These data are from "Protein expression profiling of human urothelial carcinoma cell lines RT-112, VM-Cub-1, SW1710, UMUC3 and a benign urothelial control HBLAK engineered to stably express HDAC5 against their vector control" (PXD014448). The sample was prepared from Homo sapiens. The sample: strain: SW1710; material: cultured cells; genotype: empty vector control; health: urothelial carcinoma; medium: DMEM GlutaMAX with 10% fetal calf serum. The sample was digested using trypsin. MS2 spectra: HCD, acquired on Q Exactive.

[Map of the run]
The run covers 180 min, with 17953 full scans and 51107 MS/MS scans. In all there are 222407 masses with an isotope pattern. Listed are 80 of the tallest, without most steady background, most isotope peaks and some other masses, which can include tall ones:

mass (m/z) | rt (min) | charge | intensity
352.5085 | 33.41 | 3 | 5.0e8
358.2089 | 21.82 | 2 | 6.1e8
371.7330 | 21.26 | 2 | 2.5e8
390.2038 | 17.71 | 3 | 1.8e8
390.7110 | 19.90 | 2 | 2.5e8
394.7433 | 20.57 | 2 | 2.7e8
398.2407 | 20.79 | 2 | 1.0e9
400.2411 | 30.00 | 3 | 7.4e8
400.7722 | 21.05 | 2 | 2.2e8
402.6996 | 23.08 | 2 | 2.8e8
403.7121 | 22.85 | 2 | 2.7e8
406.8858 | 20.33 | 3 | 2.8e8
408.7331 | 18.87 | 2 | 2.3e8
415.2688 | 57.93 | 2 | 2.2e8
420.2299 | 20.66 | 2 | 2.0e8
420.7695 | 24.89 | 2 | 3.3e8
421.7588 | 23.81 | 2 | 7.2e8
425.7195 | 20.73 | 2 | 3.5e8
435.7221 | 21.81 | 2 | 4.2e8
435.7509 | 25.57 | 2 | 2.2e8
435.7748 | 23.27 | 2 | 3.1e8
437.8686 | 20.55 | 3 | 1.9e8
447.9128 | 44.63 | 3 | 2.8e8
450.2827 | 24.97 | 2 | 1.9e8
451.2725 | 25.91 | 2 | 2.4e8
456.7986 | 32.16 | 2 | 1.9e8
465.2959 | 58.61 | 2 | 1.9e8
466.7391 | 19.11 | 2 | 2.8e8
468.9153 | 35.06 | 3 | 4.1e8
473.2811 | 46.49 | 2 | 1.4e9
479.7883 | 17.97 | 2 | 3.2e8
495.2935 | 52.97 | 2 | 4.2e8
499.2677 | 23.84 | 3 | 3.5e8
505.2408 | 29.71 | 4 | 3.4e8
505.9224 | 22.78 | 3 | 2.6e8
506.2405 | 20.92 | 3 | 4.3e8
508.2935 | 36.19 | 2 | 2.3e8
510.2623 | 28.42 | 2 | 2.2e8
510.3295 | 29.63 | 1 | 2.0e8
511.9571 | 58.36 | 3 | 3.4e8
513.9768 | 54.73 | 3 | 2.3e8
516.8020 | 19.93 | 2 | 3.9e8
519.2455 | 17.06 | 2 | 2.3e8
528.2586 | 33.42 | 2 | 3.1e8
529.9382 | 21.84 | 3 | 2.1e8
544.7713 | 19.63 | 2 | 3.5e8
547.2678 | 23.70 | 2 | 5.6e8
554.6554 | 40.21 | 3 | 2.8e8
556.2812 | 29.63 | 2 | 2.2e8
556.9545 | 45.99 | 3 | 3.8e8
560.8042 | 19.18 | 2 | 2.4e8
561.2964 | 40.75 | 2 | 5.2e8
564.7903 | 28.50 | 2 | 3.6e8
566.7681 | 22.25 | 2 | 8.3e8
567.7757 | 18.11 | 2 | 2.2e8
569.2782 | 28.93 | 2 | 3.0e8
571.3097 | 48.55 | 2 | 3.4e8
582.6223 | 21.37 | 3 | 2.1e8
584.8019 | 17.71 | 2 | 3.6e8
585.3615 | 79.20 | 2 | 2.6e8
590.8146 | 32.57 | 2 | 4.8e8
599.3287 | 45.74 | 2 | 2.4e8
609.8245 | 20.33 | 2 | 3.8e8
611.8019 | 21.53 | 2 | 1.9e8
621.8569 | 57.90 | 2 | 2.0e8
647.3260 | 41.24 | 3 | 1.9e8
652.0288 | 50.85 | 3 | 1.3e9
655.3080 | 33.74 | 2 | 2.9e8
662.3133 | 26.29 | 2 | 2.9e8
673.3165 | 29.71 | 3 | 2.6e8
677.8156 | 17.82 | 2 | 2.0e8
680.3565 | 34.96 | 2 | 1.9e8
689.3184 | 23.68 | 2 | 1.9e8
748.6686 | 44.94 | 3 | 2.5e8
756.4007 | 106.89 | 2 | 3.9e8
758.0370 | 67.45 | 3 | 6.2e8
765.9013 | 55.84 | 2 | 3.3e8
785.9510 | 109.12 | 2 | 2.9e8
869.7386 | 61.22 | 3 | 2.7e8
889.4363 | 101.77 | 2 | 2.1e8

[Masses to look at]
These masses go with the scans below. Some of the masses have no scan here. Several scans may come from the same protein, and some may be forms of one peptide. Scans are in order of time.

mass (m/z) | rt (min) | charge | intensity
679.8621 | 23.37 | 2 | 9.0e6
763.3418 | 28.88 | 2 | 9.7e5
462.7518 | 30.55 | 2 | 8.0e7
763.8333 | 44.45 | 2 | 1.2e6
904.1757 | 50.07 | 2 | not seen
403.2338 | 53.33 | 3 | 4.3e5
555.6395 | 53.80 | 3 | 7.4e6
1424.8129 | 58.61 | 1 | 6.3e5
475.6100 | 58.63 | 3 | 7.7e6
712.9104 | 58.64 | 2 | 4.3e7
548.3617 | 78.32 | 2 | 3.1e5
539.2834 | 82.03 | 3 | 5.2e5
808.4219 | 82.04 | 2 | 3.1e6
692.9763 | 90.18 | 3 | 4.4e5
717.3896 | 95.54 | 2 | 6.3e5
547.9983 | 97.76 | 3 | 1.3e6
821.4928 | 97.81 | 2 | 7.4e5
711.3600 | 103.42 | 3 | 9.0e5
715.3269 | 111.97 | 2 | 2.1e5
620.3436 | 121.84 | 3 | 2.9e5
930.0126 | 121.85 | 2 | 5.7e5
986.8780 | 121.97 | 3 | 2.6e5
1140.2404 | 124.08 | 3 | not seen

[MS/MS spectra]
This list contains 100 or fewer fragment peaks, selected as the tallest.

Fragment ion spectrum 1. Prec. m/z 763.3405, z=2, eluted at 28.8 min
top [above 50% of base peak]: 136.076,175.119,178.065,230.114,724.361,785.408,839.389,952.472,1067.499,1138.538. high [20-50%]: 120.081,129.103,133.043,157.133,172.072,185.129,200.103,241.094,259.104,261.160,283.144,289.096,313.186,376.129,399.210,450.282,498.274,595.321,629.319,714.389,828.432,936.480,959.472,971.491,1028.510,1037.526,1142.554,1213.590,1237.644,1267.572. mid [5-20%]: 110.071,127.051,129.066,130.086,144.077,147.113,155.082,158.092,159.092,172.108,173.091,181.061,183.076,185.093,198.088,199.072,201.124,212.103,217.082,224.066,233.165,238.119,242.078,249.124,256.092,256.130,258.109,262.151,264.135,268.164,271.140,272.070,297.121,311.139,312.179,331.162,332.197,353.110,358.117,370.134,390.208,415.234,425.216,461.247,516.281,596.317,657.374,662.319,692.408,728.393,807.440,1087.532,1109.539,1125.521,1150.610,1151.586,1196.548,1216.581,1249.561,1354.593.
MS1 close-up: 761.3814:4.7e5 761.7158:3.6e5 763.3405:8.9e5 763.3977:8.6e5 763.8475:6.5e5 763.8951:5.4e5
Peaks accounted for: {"136.08": "immonium Y", "144.08": "a2+", "158.09": "y1-NH3+", "172.07": "b2+", "175.12": "y1+", "241.09": "b3-H2O+", "242.08": "b3-NH3+", "259.10": "b3+", "262.15": "y2+", "370.13": "b4-H2O+", "425.22": "y3+", "595.32": "y5+", "724.36": "y6+", "839.39": "y7+", "952.47": "y8+", "1067.50": "y9+", "1138.54": "y10+", "1249.56": "y11-H2O+", "1267.57": "y11+"}
Shortlist: {"NGSEADIDEGLYSR": "confident, 99%"}
Protein: Ubiquitin-like modifier-activating enzyme 1 (UBA1, P22314)

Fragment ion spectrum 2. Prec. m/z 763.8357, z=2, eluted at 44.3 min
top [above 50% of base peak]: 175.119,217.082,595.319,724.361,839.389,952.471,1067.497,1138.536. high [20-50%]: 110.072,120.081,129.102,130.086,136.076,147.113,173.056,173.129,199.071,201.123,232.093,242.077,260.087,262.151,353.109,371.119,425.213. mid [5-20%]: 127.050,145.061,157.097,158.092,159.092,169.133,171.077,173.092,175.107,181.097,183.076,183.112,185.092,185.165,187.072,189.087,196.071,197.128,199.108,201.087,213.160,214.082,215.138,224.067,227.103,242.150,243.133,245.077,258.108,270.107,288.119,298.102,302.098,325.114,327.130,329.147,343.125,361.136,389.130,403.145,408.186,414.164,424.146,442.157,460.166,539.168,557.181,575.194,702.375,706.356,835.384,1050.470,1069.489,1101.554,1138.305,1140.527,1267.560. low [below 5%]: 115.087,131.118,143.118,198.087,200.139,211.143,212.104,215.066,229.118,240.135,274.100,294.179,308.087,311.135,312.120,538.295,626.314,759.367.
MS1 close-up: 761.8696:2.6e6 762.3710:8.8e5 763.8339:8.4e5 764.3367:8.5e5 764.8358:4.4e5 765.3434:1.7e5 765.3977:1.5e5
Compared with scan 1, the neutral mass is about 0.99 Da heavier. Shared peaks include that scan's y2+, y3+, y5+, y6+, y7+, y8+, y9+ and y10+. Shifted by that mass: scan 1's b2+ to 173.06, b3+ to 260.09.
Peaks accounted for: {"136.08": "immonium Y", "145.06": "a2+", "158.09": "y1-NH3+", "173.06": "b2+", "173.09": "internal EA-CO", "175.12": "y1+", "183.08": "internal EA-H2O", "187.07": "internal AD", "189.09": "internal SE-CO", "199.07": "internal SE-H2O", "201.09": "internal EA", "201.12": "internal DI-CO", "217.08": "internal SE", "229.12": "internal DI", "232.09": "a3+", "242.08": "b3-H2O+", "245.08": "internal DE", "260.09": "b3+", "262.15": "y2+", "270.11": "internal SEA-H2O", "288.12": "internal SEA", "302.10": "internal DEG", "361.14": "a4+", "371.12": "b4-H2O+", "389.13": "b4+", "403.15": "internal SEAD", "408.19": "y3-NH3+", "425.21": "y3+", "442.16": "b5-H2O+", "460.17": "b5+", "538.30": "y4+", "557.18": "b6-H2O+", "575.19": "b6+", "595.32": "y5+", "706.36": "y6-H2O+", "724.36": "y6+", "839.39": "y7+", "952.47": "y8+", "1050.47": "y9-NH3+", "1067.50": "y9+", "1138.54": "y10+"}
Shortlist: {"N(+0.98)GSEADIDEGLYSR": "confident, 99%"}
Protein: Ubiquitin-like modifier-activating enzyme 1 (UBA1, P22314)

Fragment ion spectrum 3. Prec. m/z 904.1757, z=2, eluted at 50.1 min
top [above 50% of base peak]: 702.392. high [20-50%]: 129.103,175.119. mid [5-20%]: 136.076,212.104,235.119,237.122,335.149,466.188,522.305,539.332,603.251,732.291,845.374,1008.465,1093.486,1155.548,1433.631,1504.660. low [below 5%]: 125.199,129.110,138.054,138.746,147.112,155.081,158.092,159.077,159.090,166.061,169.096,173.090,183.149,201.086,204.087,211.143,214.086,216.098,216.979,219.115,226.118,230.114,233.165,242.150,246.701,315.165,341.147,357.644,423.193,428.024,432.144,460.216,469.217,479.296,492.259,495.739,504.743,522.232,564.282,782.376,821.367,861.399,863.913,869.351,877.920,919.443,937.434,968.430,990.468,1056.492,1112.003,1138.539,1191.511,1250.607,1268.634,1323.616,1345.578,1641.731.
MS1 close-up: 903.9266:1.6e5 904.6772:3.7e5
Peaks accounted for: none made
Shortlist: no peptide assigned

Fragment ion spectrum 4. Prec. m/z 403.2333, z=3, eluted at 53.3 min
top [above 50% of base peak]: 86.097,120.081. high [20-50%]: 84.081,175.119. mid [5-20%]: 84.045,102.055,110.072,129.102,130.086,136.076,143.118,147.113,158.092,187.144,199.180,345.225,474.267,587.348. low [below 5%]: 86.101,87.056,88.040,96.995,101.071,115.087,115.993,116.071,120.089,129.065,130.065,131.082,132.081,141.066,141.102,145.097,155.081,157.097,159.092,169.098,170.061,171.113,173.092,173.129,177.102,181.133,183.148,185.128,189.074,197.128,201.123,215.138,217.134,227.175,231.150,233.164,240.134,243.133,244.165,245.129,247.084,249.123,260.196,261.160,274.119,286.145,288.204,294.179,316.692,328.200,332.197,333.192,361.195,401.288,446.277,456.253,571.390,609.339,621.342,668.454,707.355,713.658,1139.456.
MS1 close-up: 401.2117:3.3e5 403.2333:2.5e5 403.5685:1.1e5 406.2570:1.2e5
Peaks accounted for: {"84.05": "immonium E-H2O", "84.08": "immonium K-NH3", "86.10": "immonium L/I", "102.06": "immonium E", "120.08": "immonium F", "143.12": "internal GL-CO", "158.09": "y1-NH3+", "171.11": "internal GL", "175.12": "y1+", "215.14": "internal LE-CO", "217.13": "internal FP-CO", "233.16": "internal FL-CO", "243.13": "internal LE", "245.13": "internal FP", "249.12": "internal TF", "261.16": "internal FL", "288.20": "y2+", "294.18": "y5++", "328.20": "y3-NH3+", "345.23": "y3+", "446.28": "a4+", "456.25": "b4-H2O+", "474.27": "b4+", "587.35": "y5+", "621.34": "b5+"}
Shortlist: {"KTFPFLEGLR": "confident, 99%"}
Protein: Nuclear autoantigen Sp-100 (SP100, P23497) (or a close relative)

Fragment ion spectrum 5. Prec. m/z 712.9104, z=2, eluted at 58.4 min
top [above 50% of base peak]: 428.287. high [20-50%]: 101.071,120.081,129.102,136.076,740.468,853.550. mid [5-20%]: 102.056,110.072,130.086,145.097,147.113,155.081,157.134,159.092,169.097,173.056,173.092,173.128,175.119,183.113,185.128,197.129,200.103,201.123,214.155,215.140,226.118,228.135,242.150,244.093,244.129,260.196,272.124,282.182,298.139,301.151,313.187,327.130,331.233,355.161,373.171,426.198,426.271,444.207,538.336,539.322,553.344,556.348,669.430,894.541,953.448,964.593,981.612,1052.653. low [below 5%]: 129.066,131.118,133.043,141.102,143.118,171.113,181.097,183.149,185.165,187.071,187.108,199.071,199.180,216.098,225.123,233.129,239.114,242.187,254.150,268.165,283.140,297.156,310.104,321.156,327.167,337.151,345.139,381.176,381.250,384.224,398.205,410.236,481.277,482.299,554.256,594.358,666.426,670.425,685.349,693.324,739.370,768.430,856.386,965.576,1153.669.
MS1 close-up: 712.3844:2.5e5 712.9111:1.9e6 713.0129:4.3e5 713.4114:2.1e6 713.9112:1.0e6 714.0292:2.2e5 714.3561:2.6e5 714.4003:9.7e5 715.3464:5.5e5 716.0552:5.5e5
Peaks accounted for: {"101.07": "immonium Q", "129.10": "y1-H2O+", "130.09": "y1-NH3+", "147.11": "y1+", "173.06": "b2+", "242.19": "y2-H2O+", "244.13": "a3+", "260.20": "y2+", "272.12": "b3+", "282.18": "internal PAL", "283.14": "internal TAQ-H2O", "297.16": "internal QPA", "301.15": "internal TAQ", "313.19": "internal AQI", "331.23": "y3+", "355.16": "b4-H2O+", "373.17": "b4+", "384.22": "internal AQIA", "426.20": "b5-H2O+", "426.27": "internal QIAL", "428.29": "y4+", "444.21": "b5+", "539.32": "y5-NH3+", "554.26": "b6-H2O+", "556.35": "y5+", "669.43": "y6+", "685.35": "b7+", "739.37": "b8-NH3+", "740.47": "y7+", "853.55": "y8+", "964.59": "y9-NH3+", "981.61": "y9+", "1052.65": "y10+"}
Shortlist: {"GDVTAQIALQPALK": "confident, 99%"}
Protein: Superoxide dismutase [Mn], mitochondrial (SOD2, P04179)

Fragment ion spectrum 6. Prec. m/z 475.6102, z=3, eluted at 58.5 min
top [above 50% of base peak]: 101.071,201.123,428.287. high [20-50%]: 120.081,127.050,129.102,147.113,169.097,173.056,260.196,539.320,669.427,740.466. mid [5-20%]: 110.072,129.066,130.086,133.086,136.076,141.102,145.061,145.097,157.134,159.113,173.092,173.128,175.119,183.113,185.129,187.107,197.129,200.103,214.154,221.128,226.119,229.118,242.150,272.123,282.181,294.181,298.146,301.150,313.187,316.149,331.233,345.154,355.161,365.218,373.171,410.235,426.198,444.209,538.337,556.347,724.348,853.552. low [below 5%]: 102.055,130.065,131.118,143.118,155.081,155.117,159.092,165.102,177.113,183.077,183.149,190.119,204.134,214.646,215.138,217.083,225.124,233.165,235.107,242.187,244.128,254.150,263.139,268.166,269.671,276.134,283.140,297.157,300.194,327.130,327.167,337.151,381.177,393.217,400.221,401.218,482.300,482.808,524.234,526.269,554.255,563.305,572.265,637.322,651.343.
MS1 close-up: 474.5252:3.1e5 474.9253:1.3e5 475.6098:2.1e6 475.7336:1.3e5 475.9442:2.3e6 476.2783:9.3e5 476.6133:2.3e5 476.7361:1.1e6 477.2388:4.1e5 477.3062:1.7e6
Same neutral mass as scan 5, at another charge and at about the same time. Recurring here: that scan's y1+, y2+, y3+, y4+, y5+, y6+, y7+ and y8+.
Peaks accounted for: {"101.07": "immonium Q", "129.10": "y1-H2O+", "130.09": "y1-NH3+", "145.06": "a2+", "147.11": "y1+", "173.06": "b2+", "214.65": "y4++", "242.19": "y2-H2O+", "244.13": "a3+", "260.20": "y2+", "272.12": "b3+", "282.18": "internal PAL", "283.14": "internal TAQ-H2O", "297.16": "internal QPA", "301.15": "internal TAQ", "313.19": "internal AQI", "316.15": "internal DVT", "331.23": "y3+", "355.16": "b4-H2O+", "373.17": "b4+", "400.22": "internal VTAQ", "426.20": "b5-H2O+", "428.29": "y4+", "444.21": "b5+", "539.32": "y5-NH3+", "554.26": "b6-H2O+", "556.35": "y5+", "572.27": "b6+", "669.43": "y6+", "740.47": "y7+", "853.55": "y8+"}
Shortlist: {"GDVTAQIALQPALK": "confident, 99%"}
Protein: Superoxide dismutase [Mn], mitochondrial (SOD2, P04179)

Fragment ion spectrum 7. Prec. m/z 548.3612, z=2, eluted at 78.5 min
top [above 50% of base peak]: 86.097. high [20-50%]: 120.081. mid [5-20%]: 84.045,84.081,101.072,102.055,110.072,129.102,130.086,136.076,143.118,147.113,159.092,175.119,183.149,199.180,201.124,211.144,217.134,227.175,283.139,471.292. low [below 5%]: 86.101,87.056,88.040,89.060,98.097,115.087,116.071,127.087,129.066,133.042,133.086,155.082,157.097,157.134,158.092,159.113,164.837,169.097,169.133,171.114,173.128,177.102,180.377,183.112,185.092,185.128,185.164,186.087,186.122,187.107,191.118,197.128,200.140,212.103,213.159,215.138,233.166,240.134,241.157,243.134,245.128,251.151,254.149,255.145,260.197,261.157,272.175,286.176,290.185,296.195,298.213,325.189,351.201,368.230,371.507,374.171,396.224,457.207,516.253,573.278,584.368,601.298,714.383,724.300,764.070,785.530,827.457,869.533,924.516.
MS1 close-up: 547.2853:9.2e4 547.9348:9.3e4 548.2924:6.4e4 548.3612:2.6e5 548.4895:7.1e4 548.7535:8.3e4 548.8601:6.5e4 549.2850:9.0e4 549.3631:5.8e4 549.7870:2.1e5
Peaks accounted for: {"84.08": "immonium K-NH3", "86.10": "immonium L/I", "87.06": "immonium N", "129.10": "y1-H2O+", "130.09": "y1-NH3+", "147.11": "y1+", "199.18": "a2+", "227.18": "b2+", "260.20": "y2+", "286.18": "internal SVV", "296.20": "b3-H2O+", "325.19": "internal LPN", "471.29": "y4+"}
Shortlist: {"LLSVVLPNIK": "confident, 99%"}
Protein: E3 ubiquitin-protein ligase UBR1 (UBR1, Q8IWV7)

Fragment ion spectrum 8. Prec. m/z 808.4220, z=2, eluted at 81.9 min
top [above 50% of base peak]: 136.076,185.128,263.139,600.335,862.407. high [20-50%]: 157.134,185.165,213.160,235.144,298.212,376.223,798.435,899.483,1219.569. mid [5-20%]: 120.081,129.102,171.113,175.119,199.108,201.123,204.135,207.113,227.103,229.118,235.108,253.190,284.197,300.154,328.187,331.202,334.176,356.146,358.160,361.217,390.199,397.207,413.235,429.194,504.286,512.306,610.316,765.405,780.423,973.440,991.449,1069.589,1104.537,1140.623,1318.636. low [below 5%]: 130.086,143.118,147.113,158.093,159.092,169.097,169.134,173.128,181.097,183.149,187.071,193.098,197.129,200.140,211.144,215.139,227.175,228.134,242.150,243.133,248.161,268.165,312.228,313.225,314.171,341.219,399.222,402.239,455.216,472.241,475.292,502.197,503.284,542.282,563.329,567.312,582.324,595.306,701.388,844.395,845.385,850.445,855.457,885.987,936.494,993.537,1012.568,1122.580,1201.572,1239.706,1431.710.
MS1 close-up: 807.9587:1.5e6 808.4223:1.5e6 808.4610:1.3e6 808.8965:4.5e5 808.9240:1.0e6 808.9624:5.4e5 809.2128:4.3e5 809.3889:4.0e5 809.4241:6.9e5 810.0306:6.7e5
Peaks accounted for: {"157.13": "a2+", "158.09": "y1-NH3+", "175.12": "y1+", "185.13": "b2+", "298.21": "b3+", "328.19": "internal LVD", "358.16": "internal DLE", "361.22": "y3+", "397.21": "internal LEPG", "455.22": "internal DLEP", "502.20": "internal PGTMD", "512.31": "b5+", "844.40": "y8-H2O+", "845.39": "y8-NH3+", "862.41": "y8+", "973.44": "y9-H2O+", "991.45": "y9+", "1104.54": "y10+", "1122.58": "b11-H2O+", "1219.57": "y11+", "1318.64": "y12+", "1431.71": "y13+"}
Shortlist: {"AILVDLEPGTMDSVR": "confident, 99%"}
Protein: Tubulin beta chain (TUBB, P07437) (or a close relative)

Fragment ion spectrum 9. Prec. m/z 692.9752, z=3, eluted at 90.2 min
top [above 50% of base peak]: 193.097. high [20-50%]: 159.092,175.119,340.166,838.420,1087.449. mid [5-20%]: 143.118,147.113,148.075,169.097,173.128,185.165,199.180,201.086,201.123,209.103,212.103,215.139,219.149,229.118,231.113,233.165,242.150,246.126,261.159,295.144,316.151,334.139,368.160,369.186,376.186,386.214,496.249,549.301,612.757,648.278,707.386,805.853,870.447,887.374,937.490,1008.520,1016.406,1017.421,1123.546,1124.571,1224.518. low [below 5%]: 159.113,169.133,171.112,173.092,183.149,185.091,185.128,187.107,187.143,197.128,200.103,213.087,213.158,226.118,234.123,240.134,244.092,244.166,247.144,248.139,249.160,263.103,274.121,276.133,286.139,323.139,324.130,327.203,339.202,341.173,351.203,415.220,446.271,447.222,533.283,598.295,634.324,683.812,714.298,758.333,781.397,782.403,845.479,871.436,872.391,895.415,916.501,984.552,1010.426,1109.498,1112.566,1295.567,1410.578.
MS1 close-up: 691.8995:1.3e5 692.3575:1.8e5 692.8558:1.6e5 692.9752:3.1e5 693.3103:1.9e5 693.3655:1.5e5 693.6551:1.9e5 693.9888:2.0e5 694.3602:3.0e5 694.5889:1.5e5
Peaks accounted for: {"175.12": "y1+", "193.10": "a2+", "226.12": "y3++", "316.15": "internal SID", "324.13": "internal DAH", "340.17": "a3+", "368.16": "b3+", "415.22": "internal VSID", "598.30": "y4+", "612.76": "y9++", "648.28": "y10++", "758.33": "y5+", "805.85": "y13++", "887.37": "y6+", "1016.41": "y7+", "1087.45": "y8+", "1224.52": "y9+", "1295.57": "y10+", "1410.58": "y11+"}
Shortlist: {"GYFVSIDAHAEEC(+57.02)FFER": "confident, 99%"}
Protein: Transmembrane emp24 domain-containing protein 2 (TMED2, Q15363)

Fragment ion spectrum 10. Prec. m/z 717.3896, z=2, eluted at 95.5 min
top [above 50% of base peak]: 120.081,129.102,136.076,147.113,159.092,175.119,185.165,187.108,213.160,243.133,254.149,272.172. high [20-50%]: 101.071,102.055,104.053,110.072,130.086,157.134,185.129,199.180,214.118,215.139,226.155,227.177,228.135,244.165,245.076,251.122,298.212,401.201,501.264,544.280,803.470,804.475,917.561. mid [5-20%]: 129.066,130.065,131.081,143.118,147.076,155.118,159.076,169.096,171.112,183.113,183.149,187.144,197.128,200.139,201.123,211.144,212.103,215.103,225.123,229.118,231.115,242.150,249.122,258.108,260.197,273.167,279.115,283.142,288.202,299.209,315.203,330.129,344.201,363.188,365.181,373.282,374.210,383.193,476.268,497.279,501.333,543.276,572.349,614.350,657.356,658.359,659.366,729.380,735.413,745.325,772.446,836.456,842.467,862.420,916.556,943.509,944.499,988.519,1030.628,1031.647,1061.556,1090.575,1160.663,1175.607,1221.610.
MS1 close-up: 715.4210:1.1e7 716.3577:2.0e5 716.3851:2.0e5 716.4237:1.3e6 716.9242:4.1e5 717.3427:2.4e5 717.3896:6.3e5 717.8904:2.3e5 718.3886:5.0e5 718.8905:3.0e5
Peaks accounted for: {"102.06": "immonium E", "104.05": "immonium M", "120.08": "immonium F", "129.10": "y1-H2O+", "130.09": "y1-NH3+", "147.11": "y1+", "185.17": "a2+", "213.16": "b2+", "226.16": "y2-H2O+", "244.17": "y2+", "258.11": "internal GEA", "315.20": "y3+", "344.20": "b3+", "501.26": "y5+", "614.35": "y6+", "729.38": "y7+", "842.47": "y8+", "943.51": "y9+", "1090.58": "y10+", "1221.61": "y11+"}
Shortlist: {"IVMFTIDIGEAPK": "confident, 99%"}
Protein: Transmembrane emp24 domain-containing protein 2 (TMED2, Q15363)

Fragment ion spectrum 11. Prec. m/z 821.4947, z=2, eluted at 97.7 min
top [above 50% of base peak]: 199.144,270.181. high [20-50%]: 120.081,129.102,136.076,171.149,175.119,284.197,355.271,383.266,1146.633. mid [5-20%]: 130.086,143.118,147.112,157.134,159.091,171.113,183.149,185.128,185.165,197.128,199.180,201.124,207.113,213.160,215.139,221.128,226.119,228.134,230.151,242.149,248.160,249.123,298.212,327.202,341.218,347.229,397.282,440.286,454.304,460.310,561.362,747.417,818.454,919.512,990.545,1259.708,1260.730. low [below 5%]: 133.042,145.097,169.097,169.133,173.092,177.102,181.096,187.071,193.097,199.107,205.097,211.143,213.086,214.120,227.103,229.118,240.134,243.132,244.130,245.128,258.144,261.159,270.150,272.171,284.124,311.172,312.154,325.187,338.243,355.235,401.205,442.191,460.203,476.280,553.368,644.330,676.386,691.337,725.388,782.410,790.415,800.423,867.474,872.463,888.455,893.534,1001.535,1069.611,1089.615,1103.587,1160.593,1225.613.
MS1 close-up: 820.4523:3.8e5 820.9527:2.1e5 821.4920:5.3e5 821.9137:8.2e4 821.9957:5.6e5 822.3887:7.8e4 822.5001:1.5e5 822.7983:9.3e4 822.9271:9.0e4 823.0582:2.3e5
Peaks accounted for: {"129.10": "y1-H2O+", "130.09": "y1-NH3+", "147.11": "y1+", "171.15": "a2+", "199.14": "b2+", "226.12": "internal ATA-H2O", "228.13": "internal GVA", "230.15": "y2-H2O+", "244.13": "internal ATA", "248.16": "y2+", "270.18": "b3+", "284.20": "internal VAL", "298.21": "internal ALI", "341.22": "internal IGVA", "347.23": "y3+", "355.24": "internal ALIG", "355.27": "a4+", "383.27": "b4+", "397.28": "internal VALI", "401.21": "internal ADTL", "460.31": "y4+", "553.37": "b6+", "561.36": "y5+", "676.39": "y6+", "747.42": "y7+", "818.45": "y8+", "919.51": "y9+", "990.55": "y10+", "1089.62": "y11+", "1146.63": "y12+", "1259.71": "y13+"}
Shortlist: {"VVALIGVATAADTLVTK": "confident, 99%"}
Protein: Palmitoyl-protein thioesterase ABHD10, mitochondrial (ABHD10, Q9NUJ1)

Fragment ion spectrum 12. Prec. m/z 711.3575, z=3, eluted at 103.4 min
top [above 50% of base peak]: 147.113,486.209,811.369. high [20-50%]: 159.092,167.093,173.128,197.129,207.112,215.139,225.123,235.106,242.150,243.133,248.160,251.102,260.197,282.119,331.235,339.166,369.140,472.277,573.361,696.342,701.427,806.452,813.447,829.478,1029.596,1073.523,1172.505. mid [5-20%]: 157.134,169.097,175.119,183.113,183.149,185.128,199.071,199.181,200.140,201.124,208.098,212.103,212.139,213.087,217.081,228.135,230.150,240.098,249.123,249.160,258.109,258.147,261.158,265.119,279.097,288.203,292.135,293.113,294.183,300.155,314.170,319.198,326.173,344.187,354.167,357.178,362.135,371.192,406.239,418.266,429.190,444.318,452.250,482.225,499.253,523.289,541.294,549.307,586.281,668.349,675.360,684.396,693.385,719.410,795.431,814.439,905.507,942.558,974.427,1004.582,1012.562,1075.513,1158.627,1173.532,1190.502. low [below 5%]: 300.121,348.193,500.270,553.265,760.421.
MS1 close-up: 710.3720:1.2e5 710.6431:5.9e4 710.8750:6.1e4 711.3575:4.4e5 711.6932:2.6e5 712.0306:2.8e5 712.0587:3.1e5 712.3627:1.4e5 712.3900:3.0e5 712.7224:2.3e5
Peaks accounted for: {"147.11": "y1+", "167.09": "a1+", "260.20": "y2+", "282.12": "b2+", "292.14": "b5++", "314.17": "internal ELA", "326.17": "internal PLD", "331.24": "y3+", "371.19": "internal QEL", "406.24": "y7-H2O++", "429.19": "b3+", "444.32": "y4+", "486.21": "b4+", "499.25": "internal LQQE", "573.36": "y5+", "668.35": "a6+", "684.40": "y6-NH3+", "696.34": "b6+", "701.43": "y6+", "811.37": "b7+", "829.48": "y7+", "942.56": "y8+", "974.43": "b8+", "1012.56": "y9-NH3+", "1029.60": "y9+", "1158.63": "y10+", "1172.51": "b10-H2O+", "1190.50": "b10+"}
Shortlist: {"(+57.02)-HSFGPLDYESLQQELALK": "possible, 55%", "H(+57.02)SFGPLDYESLQQELALK": "unlikely, 15%"}
The peaks do not settle the modification site.
Protein: Isoform 3 of Glutaminase kidney isoform, mitochondrial (GLS, O94925-3), if the peptide is right

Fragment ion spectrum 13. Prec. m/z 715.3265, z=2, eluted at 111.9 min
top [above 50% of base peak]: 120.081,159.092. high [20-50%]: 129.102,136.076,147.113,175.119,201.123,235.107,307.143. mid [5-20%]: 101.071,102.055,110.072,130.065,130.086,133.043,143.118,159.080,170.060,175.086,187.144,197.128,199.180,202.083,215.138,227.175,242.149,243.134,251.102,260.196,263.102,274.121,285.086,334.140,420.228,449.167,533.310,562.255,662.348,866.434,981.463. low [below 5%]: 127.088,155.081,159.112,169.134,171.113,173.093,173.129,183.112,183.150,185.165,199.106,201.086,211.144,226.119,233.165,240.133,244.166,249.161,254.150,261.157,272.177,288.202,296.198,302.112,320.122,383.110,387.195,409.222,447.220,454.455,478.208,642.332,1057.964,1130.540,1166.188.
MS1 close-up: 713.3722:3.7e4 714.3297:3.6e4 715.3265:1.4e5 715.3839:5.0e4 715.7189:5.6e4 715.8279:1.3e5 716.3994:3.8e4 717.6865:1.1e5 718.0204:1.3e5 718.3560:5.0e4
Peaks accounted for: {"102.06": "immonium E", "120.08": "immonium F", "129.10": "y1-H2O+", "130.09": "y1-NH3+", "133.04": "immonium C(cam)", "147.11": "y1+", "159.09": "immonium W", "199.18": "internal II-CO", "215.14": "internal EI-CO", "227.18": "internal II", "235.11": "a2+", "243.13": "internal EI", "263.10": "b2+", "274.12": "internal IC(+57.02)", "302.11": "internal WD", "307.14": "y2+", "320.12": "internal DGF", "334.14": "internal GFE", "420.23": "y3+", "447.22": "internal GFEI", "449.17": "internal DGFE", "533.31": "y4+", "662.35": "y5+", "866.43": "y7+", "981.46": "y8+"}
Shortlist: {"DFWDGFEIIC(+57.02)K": "confident, 99%"}
Protein: Lysine-specific demethylase 3B (KDM3B, Q7LBC6)

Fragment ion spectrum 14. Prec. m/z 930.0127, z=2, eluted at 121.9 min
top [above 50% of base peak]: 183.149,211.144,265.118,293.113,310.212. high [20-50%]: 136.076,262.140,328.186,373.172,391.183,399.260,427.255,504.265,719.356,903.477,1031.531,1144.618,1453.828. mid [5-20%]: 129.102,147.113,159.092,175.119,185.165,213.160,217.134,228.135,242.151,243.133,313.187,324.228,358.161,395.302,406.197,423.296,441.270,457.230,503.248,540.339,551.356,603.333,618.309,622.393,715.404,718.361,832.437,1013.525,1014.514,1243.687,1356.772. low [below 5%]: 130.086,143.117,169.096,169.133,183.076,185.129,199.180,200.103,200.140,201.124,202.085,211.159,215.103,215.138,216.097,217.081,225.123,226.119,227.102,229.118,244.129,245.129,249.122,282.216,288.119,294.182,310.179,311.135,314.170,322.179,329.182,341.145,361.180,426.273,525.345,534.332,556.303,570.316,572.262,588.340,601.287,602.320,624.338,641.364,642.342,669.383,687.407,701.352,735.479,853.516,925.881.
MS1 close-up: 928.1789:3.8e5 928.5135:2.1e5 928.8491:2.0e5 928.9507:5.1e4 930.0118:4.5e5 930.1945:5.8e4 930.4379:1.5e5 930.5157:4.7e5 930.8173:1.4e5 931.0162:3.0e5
Peaks accounted for: {"129.10": "y1-H2O+", "130.09": "y1-NH3+", "136.08": "immonium Y", "147.11": "y1+", "183.15": "internal LP-CO", "185.13": "internal AL", "185.17": "internal LV-CO", "200.10": "internal QA", "200.14": "internal NI-CO", "211.14": "internal LP", "213.16": "internal LV", "215.14": "internal LT", "216.10": "internal TN", "225.12": "internal EL-H2O", "228.14": "internal NI", "242.15": "internal IQ", "243.13": "internal EL", "244.13": "y2-H2O+", "262.14": "y2+", "265.12": "a2+", "293.11": "b2+", "310.21": "internal PLV", "313.19": "internal IQA", "324.23": "internal LPL", "329.18": "internal LTN", "358.16": "internal IED", "373.17": "y3-H2O+", "391.18": "y3+", "406.20": "b3+", "423.30": "internal LPLV", "426.27": "internal IQAL", "503.25": "b4+", "504.27": "y4+", "551.36": "internal PLVIQ", "601.29": "y5-NH3+", "618.31": "y5+", "622.39": "internal PLVIQA", "687.41": "a6+", "701.35": "y6-H2O+", "715.40": "b6+", "719.36": "y6+", "832.44": "y7+", "903.48": "y8+", "1013.53": "y9-H2O+", "1014.51": "y9-NH3+", "1031.53": "y9+", "1144.62": "y10+", "1243.69": "y11+", "1356.77": "y12+", "1453.83": "y13+"}
Shortlist: {"YELPLVIQALTNIEDK": "confident, 99%"}
Protein: Sodium-coupled neutral amino acid symporter 2 (SLC38A2, Q96QD8)

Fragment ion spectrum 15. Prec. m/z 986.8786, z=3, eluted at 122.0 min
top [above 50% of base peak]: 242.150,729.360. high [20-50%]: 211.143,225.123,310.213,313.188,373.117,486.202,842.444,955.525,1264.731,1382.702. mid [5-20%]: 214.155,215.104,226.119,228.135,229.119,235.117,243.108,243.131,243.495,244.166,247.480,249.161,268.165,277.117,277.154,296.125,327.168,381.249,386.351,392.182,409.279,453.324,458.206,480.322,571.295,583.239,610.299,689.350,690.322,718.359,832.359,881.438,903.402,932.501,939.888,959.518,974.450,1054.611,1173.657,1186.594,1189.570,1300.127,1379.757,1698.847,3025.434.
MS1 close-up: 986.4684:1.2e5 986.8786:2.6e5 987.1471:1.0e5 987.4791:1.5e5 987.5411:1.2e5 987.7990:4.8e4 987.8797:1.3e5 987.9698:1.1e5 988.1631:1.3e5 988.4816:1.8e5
Peaks accounted for: {"211.14": "internal PI", "214.16": "a2+", "225.12": "b2-NH3+", "229.12": "internal DL", "235.12": "internal PH", "242.15": "b2+", "244.17": "y2+", "268.17": "internal APV", "310.21": "internal PVL", "313.19": "b3+", "373.12": "internal PC(+57.02)D", "381.25": "internal APVL", "409.28": "internal PVLV", "486.20": "internal LPC(+57.02)D", "729.36": "y6+", "842.44": "y7+", "955.53": "y8+", "1264.73": "y11+", "1379.76": "y12+"}
Shortlist: {"LQAPVLVAAPHSTFFDPIVLLPC(+57.02)DLPK": "probable, 90%"}
Protein: Lysophospholipid acyltransferase LPCAT4 (LPCAT4, Q643R3)

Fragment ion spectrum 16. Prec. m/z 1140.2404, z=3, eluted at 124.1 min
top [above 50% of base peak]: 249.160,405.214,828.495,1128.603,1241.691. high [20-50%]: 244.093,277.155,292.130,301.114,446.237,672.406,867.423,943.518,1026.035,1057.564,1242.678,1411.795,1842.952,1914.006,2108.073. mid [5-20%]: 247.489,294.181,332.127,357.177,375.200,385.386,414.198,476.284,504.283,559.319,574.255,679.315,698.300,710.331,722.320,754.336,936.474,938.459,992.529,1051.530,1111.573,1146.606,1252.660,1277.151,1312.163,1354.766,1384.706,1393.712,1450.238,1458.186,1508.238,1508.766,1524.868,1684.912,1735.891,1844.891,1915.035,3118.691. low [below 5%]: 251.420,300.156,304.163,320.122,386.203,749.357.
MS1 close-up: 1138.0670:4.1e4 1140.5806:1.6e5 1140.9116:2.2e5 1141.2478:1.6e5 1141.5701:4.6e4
Peaks accounted for: {"249.16": "a2+", "277.16": "b2+", "292.13": "internal YQ", "301.11": "internal AND", "304.16": "y2+", "332.13": "internal AME", "357.18": "internal QVE", "375.20": "y3+", "405.21": "b3+", "414.20": "internal LAND", "446.24": "y4+", "476.28": "a4+", "504.28": "b4+", "559.32": "y5+", "672.41": "y6+", "828.50": "y8+", "867.42": "b7+", "943.52": "y9+", "1026.04": "y20++", "1057.56": "y10+", "1111.57": "y11-NH3+", "1128.60": "y11+", "1146.61": "y23++", "1241.69": "y12+", "1312.16": "y26++", "1354.77": "y13+", "1384.71": "y27-H2O++", "1393.71": "y27++", "1411.80": "y14+", "1524.87": "y15+", "1684.91": "y16+", "1842.95": "y18+", "1914.01": "y19+", "2108.07": "y21+"}
Shortlist: {"LYQVEYAMEAIGHAGTC(+57.02)LGILANDGVLLAAER": "confident, 99%"}
Protein: Proteasome subunit alpha type-4 (PSMA4, P25789)

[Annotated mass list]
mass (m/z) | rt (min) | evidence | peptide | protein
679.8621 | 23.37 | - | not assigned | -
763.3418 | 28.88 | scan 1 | NGSEADIDEGLYSR | UBA1
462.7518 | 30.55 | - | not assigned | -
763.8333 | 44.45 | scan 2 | N(+0.98)GSEADIDEGLYSR | UBA1
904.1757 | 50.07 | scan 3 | not assigned | -
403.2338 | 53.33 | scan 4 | KTFPFLEGLR | SP100 (or a close relative)
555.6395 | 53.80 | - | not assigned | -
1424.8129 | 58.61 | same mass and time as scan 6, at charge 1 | GDVTAQIALQPALK | SOD2
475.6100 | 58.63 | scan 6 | GDVTAQIALQPALK | SOD2
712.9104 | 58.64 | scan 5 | GDVTAQIALQPALK | SOD2
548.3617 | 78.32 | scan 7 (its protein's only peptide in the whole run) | LLSVVLPNIK | UBR1 (rests on one peptide)
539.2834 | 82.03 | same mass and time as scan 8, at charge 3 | AILVDLEPGTMDSVR | TUBB (or a close relative)
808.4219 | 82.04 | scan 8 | AILVDLEPGTMDSVR | TUBB (or a close relative)
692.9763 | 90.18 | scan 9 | GYFVSIDAHAEEC(+57.02)FFER | TMED2
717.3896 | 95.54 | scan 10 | IVMFTIDIGEAPK | TMED2
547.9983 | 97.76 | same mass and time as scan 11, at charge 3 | VVALIGVATAADTLVTK | ABHD10
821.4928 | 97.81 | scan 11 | VVALIGVATAADTLVTK | ABHD10
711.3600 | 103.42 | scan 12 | (+57.02)-HSFGPLDYESLQQELALK (uncertain) | GLS, if the peptide is right
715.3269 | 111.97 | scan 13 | DFWDGFEIIC(+57.02)K | KDM3B
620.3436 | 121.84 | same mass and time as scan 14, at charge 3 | YELPLVIQALTNIEDK | SLC38A2
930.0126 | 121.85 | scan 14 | YELPLVIQALTNIEDK | SLC38A2
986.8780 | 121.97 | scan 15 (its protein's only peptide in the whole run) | LQAPVLVAAPHSTFFDPIVLLPC(+57.02)DLPK | LPCAT4 (rests on one peptide)
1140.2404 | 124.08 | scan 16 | LYQVEYAMEAIGHAGTC(+57.02)LGILANDGVLLAAER | PSMA4

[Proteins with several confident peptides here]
- Scans 9 and 10: 2 peptides of Transmembrane emp24 domain-containing protein 2 (TMED2, Q15363). These scans cover residues 20-36 and 105-117 of its 201 residues.